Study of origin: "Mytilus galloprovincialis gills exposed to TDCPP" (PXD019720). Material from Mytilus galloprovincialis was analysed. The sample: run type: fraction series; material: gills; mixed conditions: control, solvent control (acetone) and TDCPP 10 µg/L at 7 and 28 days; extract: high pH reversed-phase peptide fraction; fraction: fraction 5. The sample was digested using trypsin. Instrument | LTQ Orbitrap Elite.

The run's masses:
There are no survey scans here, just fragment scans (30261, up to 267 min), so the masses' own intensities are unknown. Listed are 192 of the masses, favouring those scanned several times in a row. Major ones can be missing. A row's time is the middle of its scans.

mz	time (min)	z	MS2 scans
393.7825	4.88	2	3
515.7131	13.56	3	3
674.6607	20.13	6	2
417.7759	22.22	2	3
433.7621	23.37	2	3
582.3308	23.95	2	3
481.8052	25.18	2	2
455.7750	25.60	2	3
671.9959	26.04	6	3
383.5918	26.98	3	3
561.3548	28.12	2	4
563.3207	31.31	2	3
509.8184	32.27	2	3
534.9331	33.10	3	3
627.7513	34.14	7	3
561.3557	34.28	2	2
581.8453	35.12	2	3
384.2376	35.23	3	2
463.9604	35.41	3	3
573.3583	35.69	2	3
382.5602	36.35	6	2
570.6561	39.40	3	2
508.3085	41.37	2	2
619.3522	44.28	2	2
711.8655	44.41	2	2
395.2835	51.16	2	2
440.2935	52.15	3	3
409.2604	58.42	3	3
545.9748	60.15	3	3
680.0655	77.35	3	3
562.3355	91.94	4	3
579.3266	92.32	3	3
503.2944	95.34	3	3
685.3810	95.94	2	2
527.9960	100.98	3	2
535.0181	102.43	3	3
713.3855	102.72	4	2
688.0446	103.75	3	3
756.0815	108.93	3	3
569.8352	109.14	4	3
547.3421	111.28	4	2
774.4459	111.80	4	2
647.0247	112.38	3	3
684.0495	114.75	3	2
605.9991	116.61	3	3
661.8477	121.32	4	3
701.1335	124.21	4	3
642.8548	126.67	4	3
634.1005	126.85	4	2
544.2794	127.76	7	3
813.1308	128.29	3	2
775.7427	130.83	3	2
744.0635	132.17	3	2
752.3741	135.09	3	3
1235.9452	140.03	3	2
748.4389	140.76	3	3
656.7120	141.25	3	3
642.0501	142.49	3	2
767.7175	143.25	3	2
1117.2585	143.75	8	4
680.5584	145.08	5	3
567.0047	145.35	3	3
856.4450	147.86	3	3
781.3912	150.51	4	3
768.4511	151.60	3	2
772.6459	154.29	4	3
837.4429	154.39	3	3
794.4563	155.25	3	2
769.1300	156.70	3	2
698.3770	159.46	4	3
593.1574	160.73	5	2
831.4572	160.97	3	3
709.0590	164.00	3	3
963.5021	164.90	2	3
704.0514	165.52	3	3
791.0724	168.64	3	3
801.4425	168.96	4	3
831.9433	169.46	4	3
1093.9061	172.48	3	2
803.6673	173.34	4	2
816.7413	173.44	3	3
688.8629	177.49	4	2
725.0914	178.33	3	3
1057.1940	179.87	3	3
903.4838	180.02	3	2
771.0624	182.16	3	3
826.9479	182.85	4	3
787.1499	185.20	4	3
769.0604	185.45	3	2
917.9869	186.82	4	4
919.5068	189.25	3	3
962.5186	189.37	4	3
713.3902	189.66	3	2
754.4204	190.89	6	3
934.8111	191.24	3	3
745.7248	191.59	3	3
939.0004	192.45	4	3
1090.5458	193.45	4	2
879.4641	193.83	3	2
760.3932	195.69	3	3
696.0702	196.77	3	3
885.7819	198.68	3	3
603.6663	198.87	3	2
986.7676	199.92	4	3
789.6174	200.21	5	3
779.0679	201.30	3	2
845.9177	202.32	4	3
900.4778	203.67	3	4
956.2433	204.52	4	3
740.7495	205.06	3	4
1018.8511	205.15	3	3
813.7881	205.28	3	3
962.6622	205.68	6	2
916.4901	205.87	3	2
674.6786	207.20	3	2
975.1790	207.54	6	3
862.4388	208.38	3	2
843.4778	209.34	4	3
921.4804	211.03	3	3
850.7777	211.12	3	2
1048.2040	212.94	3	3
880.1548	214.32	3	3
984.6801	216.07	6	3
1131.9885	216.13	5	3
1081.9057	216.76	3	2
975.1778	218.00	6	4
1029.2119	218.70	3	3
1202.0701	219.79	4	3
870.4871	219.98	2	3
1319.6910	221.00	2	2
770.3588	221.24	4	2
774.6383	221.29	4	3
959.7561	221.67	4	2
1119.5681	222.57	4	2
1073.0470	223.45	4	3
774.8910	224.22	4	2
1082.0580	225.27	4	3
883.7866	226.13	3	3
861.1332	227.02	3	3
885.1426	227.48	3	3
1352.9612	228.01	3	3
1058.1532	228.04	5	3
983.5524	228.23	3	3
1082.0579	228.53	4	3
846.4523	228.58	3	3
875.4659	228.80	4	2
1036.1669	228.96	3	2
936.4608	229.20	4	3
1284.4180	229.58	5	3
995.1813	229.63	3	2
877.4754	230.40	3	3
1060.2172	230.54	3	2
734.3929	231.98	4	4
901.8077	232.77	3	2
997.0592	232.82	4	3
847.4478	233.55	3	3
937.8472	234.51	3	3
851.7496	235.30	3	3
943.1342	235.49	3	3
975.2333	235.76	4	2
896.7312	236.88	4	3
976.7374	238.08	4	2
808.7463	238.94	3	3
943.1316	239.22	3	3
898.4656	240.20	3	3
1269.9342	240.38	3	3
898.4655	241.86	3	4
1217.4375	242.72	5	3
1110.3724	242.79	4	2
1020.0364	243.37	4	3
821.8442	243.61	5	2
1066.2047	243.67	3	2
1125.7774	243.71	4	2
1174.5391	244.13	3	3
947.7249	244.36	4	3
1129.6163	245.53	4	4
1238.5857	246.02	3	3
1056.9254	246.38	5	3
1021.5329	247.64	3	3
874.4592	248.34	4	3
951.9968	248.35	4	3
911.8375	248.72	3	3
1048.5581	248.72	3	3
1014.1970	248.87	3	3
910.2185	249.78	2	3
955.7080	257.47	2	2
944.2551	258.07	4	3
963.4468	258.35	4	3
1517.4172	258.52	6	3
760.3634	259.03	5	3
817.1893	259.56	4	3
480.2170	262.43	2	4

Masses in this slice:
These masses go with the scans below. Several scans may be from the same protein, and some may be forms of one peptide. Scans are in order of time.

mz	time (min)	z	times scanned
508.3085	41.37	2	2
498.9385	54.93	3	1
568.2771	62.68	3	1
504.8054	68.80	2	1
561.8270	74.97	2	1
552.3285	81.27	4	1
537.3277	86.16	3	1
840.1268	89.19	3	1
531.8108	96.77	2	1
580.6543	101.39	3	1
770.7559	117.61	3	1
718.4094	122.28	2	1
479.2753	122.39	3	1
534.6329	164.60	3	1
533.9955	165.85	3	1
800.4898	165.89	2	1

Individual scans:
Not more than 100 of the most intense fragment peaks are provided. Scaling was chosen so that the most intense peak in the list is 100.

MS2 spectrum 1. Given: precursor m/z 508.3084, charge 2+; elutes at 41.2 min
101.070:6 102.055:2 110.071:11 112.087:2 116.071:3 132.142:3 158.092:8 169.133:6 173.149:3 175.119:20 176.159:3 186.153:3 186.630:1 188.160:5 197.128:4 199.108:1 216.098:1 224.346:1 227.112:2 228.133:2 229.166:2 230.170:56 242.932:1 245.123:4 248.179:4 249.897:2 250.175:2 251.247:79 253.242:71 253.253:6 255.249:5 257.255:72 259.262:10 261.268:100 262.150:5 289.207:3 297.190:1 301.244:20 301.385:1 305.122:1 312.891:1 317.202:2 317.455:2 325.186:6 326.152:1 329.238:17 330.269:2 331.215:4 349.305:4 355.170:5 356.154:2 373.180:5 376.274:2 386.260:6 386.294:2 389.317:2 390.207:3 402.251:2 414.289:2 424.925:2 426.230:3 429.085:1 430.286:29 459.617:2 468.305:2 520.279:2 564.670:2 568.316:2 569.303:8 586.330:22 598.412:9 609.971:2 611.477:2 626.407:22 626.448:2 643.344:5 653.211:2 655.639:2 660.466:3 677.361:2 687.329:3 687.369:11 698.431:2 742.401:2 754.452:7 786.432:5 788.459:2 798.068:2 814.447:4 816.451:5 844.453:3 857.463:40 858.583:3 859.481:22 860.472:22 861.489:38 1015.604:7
Explained peaks: immonium Q at 101.070, immonium R-17 at 112.087, y1-17 at 158.092, y1 at 175.119, whole tag at 230.170, y2-17 at 245.123, y2 at 262.150, a1 at 301.244, internal PVQ at 325.186, b1 at 329.238, y3-17 at 373.180, y3 at 390.207, b2 at 430.286, y5-18 at 568.316, y5-17 at 569.303, y5 at 586.330, a4 at 598.412, b4 at 626.407, y6 at 687.369, b5 at 754.452, precursor at 1015.604
Candidate sequences:
* [+229.1629]-VTPVQSR [40%]
* something else [60%]
Source protein: Host cell factor (MGAL_10B074220, A0A8B6BJ44), if the peptide is right

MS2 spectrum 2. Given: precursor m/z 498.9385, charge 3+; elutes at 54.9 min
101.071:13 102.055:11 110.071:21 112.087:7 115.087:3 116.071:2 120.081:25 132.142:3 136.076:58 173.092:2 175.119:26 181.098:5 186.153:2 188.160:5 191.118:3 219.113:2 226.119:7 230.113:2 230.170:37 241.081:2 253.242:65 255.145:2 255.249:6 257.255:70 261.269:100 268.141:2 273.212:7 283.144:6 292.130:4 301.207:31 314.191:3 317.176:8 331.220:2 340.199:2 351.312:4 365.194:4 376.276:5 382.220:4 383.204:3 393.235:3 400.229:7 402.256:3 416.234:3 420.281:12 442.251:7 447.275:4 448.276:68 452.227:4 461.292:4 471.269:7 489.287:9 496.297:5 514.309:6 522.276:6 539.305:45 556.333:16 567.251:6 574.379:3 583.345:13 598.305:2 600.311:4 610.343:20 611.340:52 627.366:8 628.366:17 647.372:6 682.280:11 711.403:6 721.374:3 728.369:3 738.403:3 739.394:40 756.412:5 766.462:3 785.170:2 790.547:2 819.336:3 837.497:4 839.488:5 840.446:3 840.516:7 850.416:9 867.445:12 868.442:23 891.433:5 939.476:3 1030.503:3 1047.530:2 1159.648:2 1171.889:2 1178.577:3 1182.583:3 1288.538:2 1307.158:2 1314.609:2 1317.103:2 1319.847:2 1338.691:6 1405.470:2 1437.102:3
Explained peaks: immonium Q at 101.071, immonium E at 102.055, immonium R-17 at 112.087, immonium F at 120.081, immonium Y at 136.076, y1 at 175.119, internal PQ at 226.119, whole tag at 230.170, a1 at 273.212, internal YQ at 292.130, b1 at 301.207, y5^2 at 314.191, y2 at 331.220, internal PQR at 382.220, a2 at 420.281, y3-17 at 442.251, b2 at 448.276, y4-17 at 539.305, y4 at 556.333, a3 at 583.345, y5-17 at 610.343, b3 at 611.340, y5 at 627.366, a4 at 711.403, y6-18 at 738.403, b4 at 739.394, y6 at 756.412, a5 at 840.446, y7-17 at 867.445, b5 at 868.442, b6 at 939.476, y8-17 at 1030.503, y8 at 1047.530
Candidate sequences:
* [+229.1629]-AFYQEAPQRR [99%]
Source protein: Transglutaminase-like domain-containing protein (MGAL_10B086807, A0A8B6H439)

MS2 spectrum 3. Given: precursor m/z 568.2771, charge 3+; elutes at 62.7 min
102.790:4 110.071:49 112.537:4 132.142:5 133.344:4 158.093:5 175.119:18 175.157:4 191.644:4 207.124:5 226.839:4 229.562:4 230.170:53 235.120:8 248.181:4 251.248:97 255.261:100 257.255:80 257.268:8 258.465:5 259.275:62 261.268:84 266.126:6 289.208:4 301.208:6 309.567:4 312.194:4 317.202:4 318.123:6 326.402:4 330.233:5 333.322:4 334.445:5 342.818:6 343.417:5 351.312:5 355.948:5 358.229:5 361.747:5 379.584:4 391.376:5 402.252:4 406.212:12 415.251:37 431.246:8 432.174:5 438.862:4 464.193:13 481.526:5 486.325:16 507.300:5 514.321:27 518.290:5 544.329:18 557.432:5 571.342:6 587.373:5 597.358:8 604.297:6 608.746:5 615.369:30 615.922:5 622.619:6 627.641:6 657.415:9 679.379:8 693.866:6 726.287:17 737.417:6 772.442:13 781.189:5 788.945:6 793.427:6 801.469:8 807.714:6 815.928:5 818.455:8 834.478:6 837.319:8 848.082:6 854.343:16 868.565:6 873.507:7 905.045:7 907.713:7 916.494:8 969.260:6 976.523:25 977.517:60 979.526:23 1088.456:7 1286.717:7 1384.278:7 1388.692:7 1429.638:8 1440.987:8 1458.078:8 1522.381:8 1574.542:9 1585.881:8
Explained peaks: immonium H at 110.071, y1-17 at 158.093, y1 at 175.119, whole tag at 230.170, b1 at 301.208, y2-17 at 318.123, b2 at 415.251, y3 at 464.193, a3 at 486.325, b3 at 514.321, a4 at 587.373, b4-18 at 597.358, b4 at 615.369, y5 at 726.287, y6-17 at 837.319, y6 at 854.343, y8 at 1088.456
Candidate sequences:
* [+229.1629]-ANVTPHQFDEC[+57.0215]R [99%]
Source protein: Collagen type IV alpha-3-binding protein (MGAL_10B081543, A0A8B6HS35)

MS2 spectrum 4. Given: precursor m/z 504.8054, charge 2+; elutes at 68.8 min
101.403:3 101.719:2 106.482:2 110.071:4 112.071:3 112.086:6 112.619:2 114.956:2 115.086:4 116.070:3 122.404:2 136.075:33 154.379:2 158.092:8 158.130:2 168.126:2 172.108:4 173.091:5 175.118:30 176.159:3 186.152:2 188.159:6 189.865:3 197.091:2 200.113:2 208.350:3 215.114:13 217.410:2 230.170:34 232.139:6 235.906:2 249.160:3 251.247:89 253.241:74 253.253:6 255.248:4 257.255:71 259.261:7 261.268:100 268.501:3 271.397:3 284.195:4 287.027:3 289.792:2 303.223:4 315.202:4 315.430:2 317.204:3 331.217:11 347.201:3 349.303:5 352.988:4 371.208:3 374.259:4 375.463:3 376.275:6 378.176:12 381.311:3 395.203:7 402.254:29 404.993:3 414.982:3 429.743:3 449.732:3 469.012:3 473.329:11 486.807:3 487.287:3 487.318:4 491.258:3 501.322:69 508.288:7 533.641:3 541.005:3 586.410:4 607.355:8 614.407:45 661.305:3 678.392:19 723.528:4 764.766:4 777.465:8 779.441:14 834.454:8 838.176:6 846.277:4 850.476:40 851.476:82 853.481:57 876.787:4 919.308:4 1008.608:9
Explained peaks: immonium R-17 at 112.086, immonium Y at 136.075, y1-17 at 158.092, y1 at 175.118, y2-17 at 215.114, whole tag at 230.170, y2 at 232.139, internal AVI at 284.195, a1 at 303.223, b1 at 331.217, a2 at 374.259, y3-17 at 378.176, y3 at 395.203, b2 at 402.254, a3 at 473.329, y4-17 at 491.258, b3 at 501.322, y4 at 508.288, a4 at 586.410, y5 at 607.355, b4 at 614.407, y6 at 678.392, b5 at 777.465, precursor at 1008.608
Candidate sequences:
* [+229.1629]-TAVIYGR [99%]
Source protein: Transglutaminase-like domain-containing protein (MGAL_10B086807, A0A8B6H439)

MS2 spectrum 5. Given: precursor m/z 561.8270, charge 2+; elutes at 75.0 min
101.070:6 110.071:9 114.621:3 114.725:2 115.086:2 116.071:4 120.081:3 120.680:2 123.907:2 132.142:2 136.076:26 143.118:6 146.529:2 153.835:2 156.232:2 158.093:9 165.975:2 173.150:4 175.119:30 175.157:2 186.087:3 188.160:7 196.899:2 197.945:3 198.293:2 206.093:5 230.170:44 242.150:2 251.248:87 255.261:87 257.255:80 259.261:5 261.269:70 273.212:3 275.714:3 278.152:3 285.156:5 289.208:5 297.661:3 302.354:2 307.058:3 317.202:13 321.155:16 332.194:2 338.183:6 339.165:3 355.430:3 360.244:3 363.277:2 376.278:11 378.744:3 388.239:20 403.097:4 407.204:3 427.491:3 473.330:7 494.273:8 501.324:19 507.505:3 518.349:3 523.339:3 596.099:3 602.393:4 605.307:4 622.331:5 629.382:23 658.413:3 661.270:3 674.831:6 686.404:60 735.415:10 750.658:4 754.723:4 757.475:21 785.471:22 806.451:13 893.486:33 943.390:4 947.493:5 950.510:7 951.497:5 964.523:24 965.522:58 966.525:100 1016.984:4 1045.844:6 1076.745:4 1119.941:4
Explained peaks: immonium Q at 101.070, immonium Y at 136.076, y1-17 at 158.093, y1 at 175.119, whole tag at 230.170, internal QGV at 285.156, a1 at 289.208, b1 at 317.202, y2-17 at 321.155, y2 at 338.183, a2 at 360.244, b2 at 388.239, a3 at 473.330, y4 at 494.273, b3 at 501.324, y5-17 at 605.307, y5 at 622.331, b4 at 629.382, a5 at 658.413, b5 at 686.404, y6 at 735.415, a6 at 757.475, b6 at 785.471, y7 at 806.451
Candidate sequences:
* [+229.1629]-SALQGVYR [99%]
Source protein: a variant or close relative of Complex III subunit 9 (MGAL_10B019433, A0A8B6E2D1)

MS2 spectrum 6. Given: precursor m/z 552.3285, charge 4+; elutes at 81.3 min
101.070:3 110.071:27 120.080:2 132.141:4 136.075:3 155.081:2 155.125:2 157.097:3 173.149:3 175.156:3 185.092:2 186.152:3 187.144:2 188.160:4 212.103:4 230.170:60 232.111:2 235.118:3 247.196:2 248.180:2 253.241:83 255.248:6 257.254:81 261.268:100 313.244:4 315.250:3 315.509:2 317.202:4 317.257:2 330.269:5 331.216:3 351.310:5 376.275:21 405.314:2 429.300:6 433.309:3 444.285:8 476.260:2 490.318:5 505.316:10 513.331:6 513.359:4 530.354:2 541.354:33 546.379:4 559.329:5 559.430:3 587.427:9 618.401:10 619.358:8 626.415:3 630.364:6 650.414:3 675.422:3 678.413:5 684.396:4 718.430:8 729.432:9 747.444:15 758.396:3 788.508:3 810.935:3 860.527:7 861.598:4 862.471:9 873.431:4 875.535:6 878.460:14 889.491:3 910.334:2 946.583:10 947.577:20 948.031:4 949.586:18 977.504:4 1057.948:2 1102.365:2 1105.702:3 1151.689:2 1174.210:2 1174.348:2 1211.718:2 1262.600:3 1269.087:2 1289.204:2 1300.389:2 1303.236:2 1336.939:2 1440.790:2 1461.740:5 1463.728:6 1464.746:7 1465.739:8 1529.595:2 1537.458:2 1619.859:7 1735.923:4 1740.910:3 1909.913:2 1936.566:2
Explained peaks: whole tag at 230.170, y1 at 376.275, y2 at 505.316, a1 at 559.430, b1 at 587.427, y3 at 618.401, y4-18 at 729.432, y4 at 747.444, y5 at 862.471, y6 at 977.504, y10 at 1619.859
Candidate sequences:
* [+229.1629]-K[+229.1629]PGMK[+229.1629]DDELEK[+229.1629] [90%]
Source protein: Transglutaminase-like domain-containing protein (MGAL_10B086807, A0A8B6H439)

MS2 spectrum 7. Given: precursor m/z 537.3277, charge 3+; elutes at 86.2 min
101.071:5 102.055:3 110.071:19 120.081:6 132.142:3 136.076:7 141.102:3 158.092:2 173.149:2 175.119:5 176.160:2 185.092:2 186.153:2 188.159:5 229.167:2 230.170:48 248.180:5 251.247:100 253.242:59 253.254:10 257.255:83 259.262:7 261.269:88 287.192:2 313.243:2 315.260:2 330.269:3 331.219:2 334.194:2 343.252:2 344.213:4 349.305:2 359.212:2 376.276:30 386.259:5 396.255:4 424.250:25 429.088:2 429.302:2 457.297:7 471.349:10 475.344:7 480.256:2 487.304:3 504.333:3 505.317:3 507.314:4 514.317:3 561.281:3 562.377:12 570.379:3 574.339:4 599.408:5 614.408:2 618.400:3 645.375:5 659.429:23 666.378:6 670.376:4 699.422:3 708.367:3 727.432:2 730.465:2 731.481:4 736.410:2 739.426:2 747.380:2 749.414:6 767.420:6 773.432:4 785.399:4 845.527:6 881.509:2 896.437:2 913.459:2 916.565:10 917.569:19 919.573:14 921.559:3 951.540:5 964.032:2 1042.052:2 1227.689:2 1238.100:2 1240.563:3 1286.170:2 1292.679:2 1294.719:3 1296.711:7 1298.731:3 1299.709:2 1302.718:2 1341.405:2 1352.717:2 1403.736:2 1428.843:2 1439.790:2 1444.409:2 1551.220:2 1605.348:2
Explained peaks: immonium E at 102.055, immonium H at 110.071, whole tag at 230.170, b1 at 287.192, y1 at 376.276, a2 at 396.255, b2 at 424.250, y2 at 475.344, y3 at 562.377, y4 at 659.429, b4 at 666.378, y5 at 730.465, a5 at 739.426, b5-18 at 749.414, b5 at 767.420, b7 at 951.540
Candidate sequences:
* [+229.1629]-GHIETLAPSVK[+229.1629] [99%]
Source protein: ATP-dependent RNA helicase DDX1 (MGAL_10B094337, A0A8B6GJL8)

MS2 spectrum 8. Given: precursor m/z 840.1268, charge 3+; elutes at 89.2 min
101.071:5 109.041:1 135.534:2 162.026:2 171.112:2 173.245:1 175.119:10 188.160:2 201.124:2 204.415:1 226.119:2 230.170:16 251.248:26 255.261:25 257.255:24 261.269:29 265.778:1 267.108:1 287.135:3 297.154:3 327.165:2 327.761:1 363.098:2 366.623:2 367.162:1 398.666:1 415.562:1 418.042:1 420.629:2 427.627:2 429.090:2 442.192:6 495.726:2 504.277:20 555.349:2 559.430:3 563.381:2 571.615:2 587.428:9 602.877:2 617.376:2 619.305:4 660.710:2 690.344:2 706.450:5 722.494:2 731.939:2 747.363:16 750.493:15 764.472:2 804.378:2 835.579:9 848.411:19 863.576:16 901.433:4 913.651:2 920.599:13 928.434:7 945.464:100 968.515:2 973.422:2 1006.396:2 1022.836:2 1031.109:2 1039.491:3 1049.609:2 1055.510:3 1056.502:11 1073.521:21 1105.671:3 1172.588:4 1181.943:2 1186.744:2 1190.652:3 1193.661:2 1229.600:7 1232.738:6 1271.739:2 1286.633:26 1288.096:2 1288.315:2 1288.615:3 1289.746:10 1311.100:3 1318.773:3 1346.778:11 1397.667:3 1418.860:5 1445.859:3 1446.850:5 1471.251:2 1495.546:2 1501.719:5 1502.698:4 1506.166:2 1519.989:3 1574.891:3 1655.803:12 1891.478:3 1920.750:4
Explained peaks: immonium Q at 101.071, internal LG at 171.112, y1 at 175.119, internal TV at 201.124, internal QP at 226.119, whole tag at 230.170, y2-17 at 287.135, internal QPT at 327.165, internal PTGAD at 442.192, y4 at 504.277, a1 at 559.430, b1 at 587.428, y5 at 619.305, y6 at 690.344, a2 at 722.494, y7 at 747.363, b2 at 750.493, a3 at 835.579, y8 at 848.411, b3 at 863.576, b4 at 920.599, y9-17 at 928.434, y9 at 945.464, y10-18 at 1055.510, y10-17 at 1056.502, y10 at 1073.521, y11 at 1172.588, y12 at 1229.600, b7 at 1232.738, y13 at 1286.633, b9 at 1346.778, y14-17 at 1397.667, b10 at 1445.859, y15 at 1501.719, y17 at 1655.803
Candidate sequences:
* [+229.1629]-K[+229.1629]YLGPSQGGVQPTGADTVER [99%]
Source protein: General vesicular transport factor p115 (MGAL_10B080518, A0A8B6BYG9)

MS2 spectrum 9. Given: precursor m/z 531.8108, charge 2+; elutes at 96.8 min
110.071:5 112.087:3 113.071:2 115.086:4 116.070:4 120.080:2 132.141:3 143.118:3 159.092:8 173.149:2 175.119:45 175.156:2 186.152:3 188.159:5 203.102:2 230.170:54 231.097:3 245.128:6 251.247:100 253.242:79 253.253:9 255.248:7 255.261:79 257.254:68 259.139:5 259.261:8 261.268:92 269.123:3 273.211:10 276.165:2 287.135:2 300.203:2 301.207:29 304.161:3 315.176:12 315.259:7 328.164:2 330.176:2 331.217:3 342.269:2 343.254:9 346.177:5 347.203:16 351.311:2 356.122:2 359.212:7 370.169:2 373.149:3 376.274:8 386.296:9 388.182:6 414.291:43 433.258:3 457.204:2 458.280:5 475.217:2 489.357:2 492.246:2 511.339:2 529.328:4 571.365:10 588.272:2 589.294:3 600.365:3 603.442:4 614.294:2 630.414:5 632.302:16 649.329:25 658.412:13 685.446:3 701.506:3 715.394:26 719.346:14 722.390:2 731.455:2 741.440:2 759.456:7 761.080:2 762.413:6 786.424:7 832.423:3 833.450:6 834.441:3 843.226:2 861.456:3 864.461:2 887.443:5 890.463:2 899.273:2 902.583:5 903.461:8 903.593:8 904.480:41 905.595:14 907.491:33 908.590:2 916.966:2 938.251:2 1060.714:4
Explained peaks: immonium R-17 at 112.087, immonium F at 120.080, y1 at 175.119, whole tag at 230.170, a1 at 273.211, y2-17 at 287.135, b1 at 301.207, y2 at 304.161, a2 at 386.296, y3-17 at 388.182, b2 at 414.291, b3 at 511.339, a4 at 630.414, y5-17 at 632.302, y5 at 649.329, b4 at 658.412, b5 at 759.456, y6 at 762.413
Candidate sequences:
* [+229.1629]-AIPFTER [98%]
Source protein: Cilia- and flagella-associated protein 70 (MGAL_10B035519, A0A8B6DL90)

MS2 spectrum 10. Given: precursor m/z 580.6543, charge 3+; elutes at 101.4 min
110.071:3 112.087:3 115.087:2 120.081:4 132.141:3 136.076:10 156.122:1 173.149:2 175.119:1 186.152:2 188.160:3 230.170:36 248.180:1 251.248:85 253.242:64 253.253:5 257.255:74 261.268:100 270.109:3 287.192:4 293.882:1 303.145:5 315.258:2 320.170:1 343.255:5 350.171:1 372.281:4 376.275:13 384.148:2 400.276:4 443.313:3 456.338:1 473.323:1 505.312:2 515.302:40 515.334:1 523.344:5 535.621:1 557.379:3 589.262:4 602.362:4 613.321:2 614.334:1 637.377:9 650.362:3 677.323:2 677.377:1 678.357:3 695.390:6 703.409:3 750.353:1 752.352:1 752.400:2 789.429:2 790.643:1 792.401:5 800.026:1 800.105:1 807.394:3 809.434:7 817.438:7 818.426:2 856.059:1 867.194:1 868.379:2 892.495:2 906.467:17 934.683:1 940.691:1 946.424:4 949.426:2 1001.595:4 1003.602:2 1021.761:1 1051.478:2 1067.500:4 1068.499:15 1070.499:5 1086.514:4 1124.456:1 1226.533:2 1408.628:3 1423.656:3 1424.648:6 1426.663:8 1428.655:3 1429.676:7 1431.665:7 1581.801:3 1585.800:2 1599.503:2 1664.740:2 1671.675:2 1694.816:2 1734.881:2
Explained peaks: immonium R-17 at 112.087, immonium F at 120.081, immonium Y at 136.076, whole tag at 230.170, b1 at 287.192, a2 at 372.281, y1 at 376.275, b2 at 400.276, b3 at 515.302, y2 at 523.344, y8^2 at 613.321, y3 at 637.377, b4 at 678.357, y5-17 at 792.401, y5 at 809.434, b5-17 at 817.438
Candidate sequences:
* [+229.1629]-GLDYRPGDNFK[+229.1629] [99%]
Source protein: Transglutaminase-like domain-containing protein (MGAL_10B086807, A0A8B6H439)

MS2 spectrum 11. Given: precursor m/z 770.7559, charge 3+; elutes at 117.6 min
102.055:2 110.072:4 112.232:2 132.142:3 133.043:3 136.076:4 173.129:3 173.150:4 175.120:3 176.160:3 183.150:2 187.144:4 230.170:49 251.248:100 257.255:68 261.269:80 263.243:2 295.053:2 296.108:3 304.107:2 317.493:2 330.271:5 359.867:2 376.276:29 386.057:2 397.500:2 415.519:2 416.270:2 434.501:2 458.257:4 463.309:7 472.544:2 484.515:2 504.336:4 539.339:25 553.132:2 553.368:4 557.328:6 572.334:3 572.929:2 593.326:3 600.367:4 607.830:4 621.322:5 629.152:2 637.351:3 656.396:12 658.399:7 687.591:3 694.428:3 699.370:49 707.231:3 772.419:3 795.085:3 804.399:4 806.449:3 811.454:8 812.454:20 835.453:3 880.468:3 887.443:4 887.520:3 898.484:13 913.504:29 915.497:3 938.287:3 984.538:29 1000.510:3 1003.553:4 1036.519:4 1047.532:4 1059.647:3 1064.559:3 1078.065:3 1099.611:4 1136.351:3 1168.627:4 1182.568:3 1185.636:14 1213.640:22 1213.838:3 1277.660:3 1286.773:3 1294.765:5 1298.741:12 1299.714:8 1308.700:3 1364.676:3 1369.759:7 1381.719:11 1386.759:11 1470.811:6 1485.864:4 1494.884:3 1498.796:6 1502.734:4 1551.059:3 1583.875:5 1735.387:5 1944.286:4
Explained peaks: immonium E at 102.055, immonium C(cam) at 133.043, immonium Y at 136.076, whole tag at 230.170, y1 at 376.276, b6^2 at 458.257, y2 at 539.339, b3-17 at 553.368, y3 at 699.370, b13^2 at 806.449, b5-17 at 811.454, y4 at 812.454, b6-17 at 898.484, y5 at 913.504, y6 at 984.538, a9 at 1185.636, b9 at 1213.640, b10-18 at 1308.700, a12 at 1470.811, b12 at 1498.796
Candidate sequences:
* [+229.1629]-ALREESPSNLATLC[+57.0215]YK[+229.1629] [99%]
Source protein: Protein HID1 (MGAL_10B078980, A0A8B6BQS7)

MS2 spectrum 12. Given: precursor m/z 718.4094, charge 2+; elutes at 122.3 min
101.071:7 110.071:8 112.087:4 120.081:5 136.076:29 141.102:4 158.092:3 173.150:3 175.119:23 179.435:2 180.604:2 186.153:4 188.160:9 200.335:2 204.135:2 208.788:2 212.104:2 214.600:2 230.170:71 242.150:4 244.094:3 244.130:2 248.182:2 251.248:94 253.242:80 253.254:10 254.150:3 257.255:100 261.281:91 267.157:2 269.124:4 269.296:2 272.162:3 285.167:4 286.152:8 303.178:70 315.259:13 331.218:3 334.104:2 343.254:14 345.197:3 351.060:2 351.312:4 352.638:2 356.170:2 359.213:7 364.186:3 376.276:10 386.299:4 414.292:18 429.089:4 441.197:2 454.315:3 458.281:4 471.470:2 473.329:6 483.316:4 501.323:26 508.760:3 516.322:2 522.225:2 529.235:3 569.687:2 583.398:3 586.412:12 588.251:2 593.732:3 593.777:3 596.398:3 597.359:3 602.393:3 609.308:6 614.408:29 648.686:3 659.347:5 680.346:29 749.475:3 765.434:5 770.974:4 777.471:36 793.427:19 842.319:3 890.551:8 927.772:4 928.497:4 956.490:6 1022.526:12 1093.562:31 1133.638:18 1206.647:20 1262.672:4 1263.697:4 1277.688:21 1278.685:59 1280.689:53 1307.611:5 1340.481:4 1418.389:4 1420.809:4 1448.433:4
Explained peaks: immonium Q at 101.071, immonium R-17 at 112.087, immonium Y at 136.076, y1-17 at 158.092, y1 at 175.119, whole tag at 230.170, internal ASI-18 at 254.150, internal ASI at 272.162, y2-18 at 285.167, y2-17 at 286.152, y2 at 303.178, a1 at 315.259, b1 at 343.254, internal SIY at 364.186, a2 at 386.299, b2 at 414.292, a3 at 473.329, b3-18 at 483.316, b3 at 501.323, y4-17 at 529.235, a4 at 586.412, b4-18 at 596.398, b4 at 614.408, y5 at 659.347, a5 at 749.475, b5 at 777.471, b6 at 890.551, y8 at 1022.526, y9 at 1093.562, b8 at 1133.638
Candidate sequences:
* [+229.1629]-LASIYLQDQR [99%]
Source protein: Cilia- and flagella-associated protein 70 (MGAL_10B035519, A0A8B6DL90)

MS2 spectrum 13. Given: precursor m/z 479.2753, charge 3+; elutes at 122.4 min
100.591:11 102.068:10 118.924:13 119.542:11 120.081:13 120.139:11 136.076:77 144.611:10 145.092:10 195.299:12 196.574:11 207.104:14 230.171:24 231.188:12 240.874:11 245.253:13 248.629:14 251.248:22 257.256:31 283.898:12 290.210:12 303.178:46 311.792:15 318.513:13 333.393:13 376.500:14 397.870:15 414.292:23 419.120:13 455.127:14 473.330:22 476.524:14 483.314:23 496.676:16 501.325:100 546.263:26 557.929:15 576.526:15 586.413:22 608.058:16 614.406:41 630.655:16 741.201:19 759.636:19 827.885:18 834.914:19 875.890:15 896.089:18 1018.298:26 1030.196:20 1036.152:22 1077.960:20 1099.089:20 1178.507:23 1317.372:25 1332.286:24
The same neutral mass as scan 12, in a different charge state and at about the same time. The peaks in common include that scan's b2, b3, b4 and y2.
Explained peaks: immonium Y at 136.076, whole tag at 230.171, y2 at 303.178, b2 at 414.292, a3 at 473.330, b3-18 at 483.314, b3 at 501.325, y4 at 546.263, a4 at 586.413, b4 at 614.406
Candidate sequences:
* [+229.1629]-LASIYLQDQR [98%]
Source protein: Cilia- and flagella-associated protein 70 (MGAL_10B035519, A0A8B6DL90)

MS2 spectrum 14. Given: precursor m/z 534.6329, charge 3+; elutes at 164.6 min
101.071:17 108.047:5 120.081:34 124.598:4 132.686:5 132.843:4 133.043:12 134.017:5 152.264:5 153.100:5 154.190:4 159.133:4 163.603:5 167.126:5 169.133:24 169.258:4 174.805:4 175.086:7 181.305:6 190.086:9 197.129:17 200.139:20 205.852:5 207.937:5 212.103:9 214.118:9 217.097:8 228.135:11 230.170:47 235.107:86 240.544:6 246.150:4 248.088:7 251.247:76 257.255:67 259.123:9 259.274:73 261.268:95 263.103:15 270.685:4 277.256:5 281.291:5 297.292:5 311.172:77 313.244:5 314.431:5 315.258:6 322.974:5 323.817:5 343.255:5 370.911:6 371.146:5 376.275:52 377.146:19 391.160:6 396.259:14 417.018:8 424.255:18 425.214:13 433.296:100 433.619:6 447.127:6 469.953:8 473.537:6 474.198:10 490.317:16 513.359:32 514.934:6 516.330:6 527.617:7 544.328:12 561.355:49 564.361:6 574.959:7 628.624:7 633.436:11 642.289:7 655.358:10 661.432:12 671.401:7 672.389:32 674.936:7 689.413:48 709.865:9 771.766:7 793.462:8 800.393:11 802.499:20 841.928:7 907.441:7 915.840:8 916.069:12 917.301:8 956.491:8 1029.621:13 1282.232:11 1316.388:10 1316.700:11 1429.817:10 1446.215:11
Explained peaks: immonium Q at 101.071, immonium F at 120.081, whole tag at 230.170, a2 at 235.107, b2 at 263.103, internal NPV at 311.172, y1 at 376.275, b3 at 377.146, internal PVNI at 424.255, internal NPVN at 425.214, y2 at 433.296, b4 at 474.198, y3-17 at 544.328, y3 at 561.355, y4-18 at 671.401, y4-17 at 672.389, y4 at 689.413, b7 at 800.393, y5 at 802.499, y7 at 1029.621
Candidate sequences:
* DFNPVNILQQGK[+229.1629] [99%]
Source protein: Transglutaminase-like domain-containing protein (MGAL_10B086807, A0A8B6H439)

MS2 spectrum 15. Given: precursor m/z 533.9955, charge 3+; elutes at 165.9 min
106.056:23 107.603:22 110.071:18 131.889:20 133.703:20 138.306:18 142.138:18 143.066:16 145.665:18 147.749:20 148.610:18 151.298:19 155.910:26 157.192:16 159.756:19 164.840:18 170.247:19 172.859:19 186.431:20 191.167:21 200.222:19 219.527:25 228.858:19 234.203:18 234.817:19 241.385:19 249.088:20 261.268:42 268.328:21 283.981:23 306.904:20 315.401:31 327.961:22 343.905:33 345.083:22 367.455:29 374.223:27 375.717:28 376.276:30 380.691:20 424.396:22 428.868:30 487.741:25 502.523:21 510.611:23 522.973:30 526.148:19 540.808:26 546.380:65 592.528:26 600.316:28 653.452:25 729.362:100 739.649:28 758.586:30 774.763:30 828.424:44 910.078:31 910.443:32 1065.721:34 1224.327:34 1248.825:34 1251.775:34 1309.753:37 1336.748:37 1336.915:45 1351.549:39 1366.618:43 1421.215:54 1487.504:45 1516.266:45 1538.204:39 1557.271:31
Explained peaks: b2 at 374.223, y1 at 376.276, y3 at 546.380, b4 at 600.316, b5 at 729.362, b6 at 828.424
Candidate sequences:
* [+229.1629]-GSPEEVLLGLK[+229.1629] [90%]
Source protein: Transglutaminase-like domain-containing protein (MGAL_10B086807, A0A8B6H439)

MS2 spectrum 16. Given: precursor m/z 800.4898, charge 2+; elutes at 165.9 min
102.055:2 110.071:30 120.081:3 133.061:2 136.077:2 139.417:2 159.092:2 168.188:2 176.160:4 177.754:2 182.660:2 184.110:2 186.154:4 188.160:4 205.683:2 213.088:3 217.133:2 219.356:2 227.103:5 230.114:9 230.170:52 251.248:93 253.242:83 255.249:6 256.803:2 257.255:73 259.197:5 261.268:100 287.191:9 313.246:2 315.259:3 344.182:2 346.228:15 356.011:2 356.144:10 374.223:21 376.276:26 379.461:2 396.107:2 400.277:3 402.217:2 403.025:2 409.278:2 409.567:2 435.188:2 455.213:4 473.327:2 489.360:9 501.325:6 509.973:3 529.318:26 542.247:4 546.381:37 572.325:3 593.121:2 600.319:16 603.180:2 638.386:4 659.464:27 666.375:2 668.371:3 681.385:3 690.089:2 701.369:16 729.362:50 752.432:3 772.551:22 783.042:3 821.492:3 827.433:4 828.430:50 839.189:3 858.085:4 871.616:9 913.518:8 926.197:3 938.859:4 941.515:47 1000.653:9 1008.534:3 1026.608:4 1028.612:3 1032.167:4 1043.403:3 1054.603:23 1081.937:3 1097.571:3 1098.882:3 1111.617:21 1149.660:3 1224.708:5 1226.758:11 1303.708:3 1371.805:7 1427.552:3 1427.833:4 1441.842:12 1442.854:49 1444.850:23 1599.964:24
The same neutral mass as scan 15, in a different charge state and at about the same time. The peaks in common include that scan's b2, b4, b5, b6, y1 and y3.
Explained peaks: immonium E at 102.055, whole tag at 230.170, a1 at 259.197, b1 at 287.191, a2 at 346.228, internal PEE at 356.144, b2 at 374.223, y1 at 376.276, internal PEEV at 455.213, y2 at 489.360, y3 at 546.381, a4 at 572.325, b4 at 600.319, y4 at 659.464, internal PEEVLL at 681.385, a5 at 701.369, b5 at 729.362, y5 at 772.551, b6 at 828.430, y6 at 871.616, a7 at 913.518, b7 at 941.515, y7 at 1000.653, a8 at 1026.608, b8 at 1054.603, b9 at 1111.617, b10 at 1224.708, y9 at 1226.758, precursor at 1599.964
Candidate sequences:
* [+229.1629]-GSPEEVLLGLK[+229.1629] [99%]
Source protein: Transglutaminase-like domain-containing protein (MGAL_10B086807, A0A8B6H439)

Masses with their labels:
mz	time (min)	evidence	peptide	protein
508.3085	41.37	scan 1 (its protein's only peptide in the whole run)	[+229.1629]-VTPVQSR (only a guess)	Host cell factor (A0A8B6BJ44), if the peptide is right (rests on one peptide)
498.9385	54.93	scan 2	[+229.1629]-AFYQEAPQRR	Transglutaminase-like domain-containing protein (A0A8B6H439)
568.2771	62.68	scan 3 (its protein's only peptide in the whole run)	[+229.1629]-ANVTPHQFDEC[+57.0215]R	Collagen type IV alpha-3-binding protein (A0A8B6HS35) (rests on one peptide)
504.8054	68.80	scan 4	[+229.1629]-TAVIYGR	Transglutaminase-like domain-containing protein (A0A8B6H439)
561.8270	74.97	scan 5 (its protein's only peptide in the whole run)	[+229.1629]-SALQGVYR	a variant or close relative of Complex III subunit 9 (A0A8B6E2D1) (rests on one peptide)
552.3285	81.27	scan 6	[+229.1629]-K[+229.1629]PGMK[+229.1629]DDELEK[+229.1629]	Transglutaminase-like domain-containing protein (A0A8B6H439)
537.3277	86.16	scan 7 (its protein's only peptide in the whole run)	[+229.1629]-GHIETLAPSVK[+229.1629]	ATP-dependent RNA helicase DDX1 (A0A8B6GJL8) (rests on one peptide)
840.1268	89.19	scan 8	[+229.1629]-K[+229.1629]YLGPSQGGVQPTGADTVER	General vesicular transport factor p115 (A0A8B6BYG9)
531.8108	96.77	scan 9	[+229.1629]-AIPFTER	Cilia- and flagella-associated protein 70 (A0A8B6DL90)
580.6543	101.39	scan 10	[+229.1629]-GLDYRPGDNFK[+229.1629]	Transglutaminase-like domain-containing protein (A0A8B6H439)
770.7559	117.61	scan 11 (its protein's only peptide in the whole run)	[+229.1629]-ALREESPSNLATLC[+57.0215]YK[+229.1629]	Protein HID1 (A0A8B6BQS7) (rests on one peptide)
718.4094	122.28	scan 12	[+229.1629]-LASIYLQDQR	Cilia- and flagella-associated protein 70 (A0A8B6DL90)
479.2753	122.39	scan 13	[+229.1629]-LASIYLQDQR	Cilia- and flagella-associated protein 70 (A0A8B6DL90)
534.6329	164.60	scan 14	DFNPVNILQQGK[+229.1629]	Transglutaminase-like domain-containing protein (A0A8B6H439)
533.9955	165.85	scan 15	[+229.1629]-GSPEEVLLGLK[+229.1629]	Transglutaminase-like domain-containing protein (A0A8B6H439)
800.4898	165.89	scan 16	[+229.1629]-GSPEEVLLGLK[+229.1629]	Transglutaminase-like domain-containing protein (A0A8B6H439)

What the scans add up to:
- Scans 2, 4, 6, 10, 14, 15 and 16: 6 peptides of Transglutaminase-like domain-containing protein (MGAL_10B086807, A0A8B6H439). These scans cover residues 6-17, 140-150, 413-423, 481-490, 711-721 and 861-867 of its 1306 residues.
- Scans 9, 12 and 13: 2 peptides of Cilia- and flagella-associated protein 70 (MGAL_10B035519, A0A8B6DL90). These scans cover residues 490-496 and 588-597 of its 703 residues.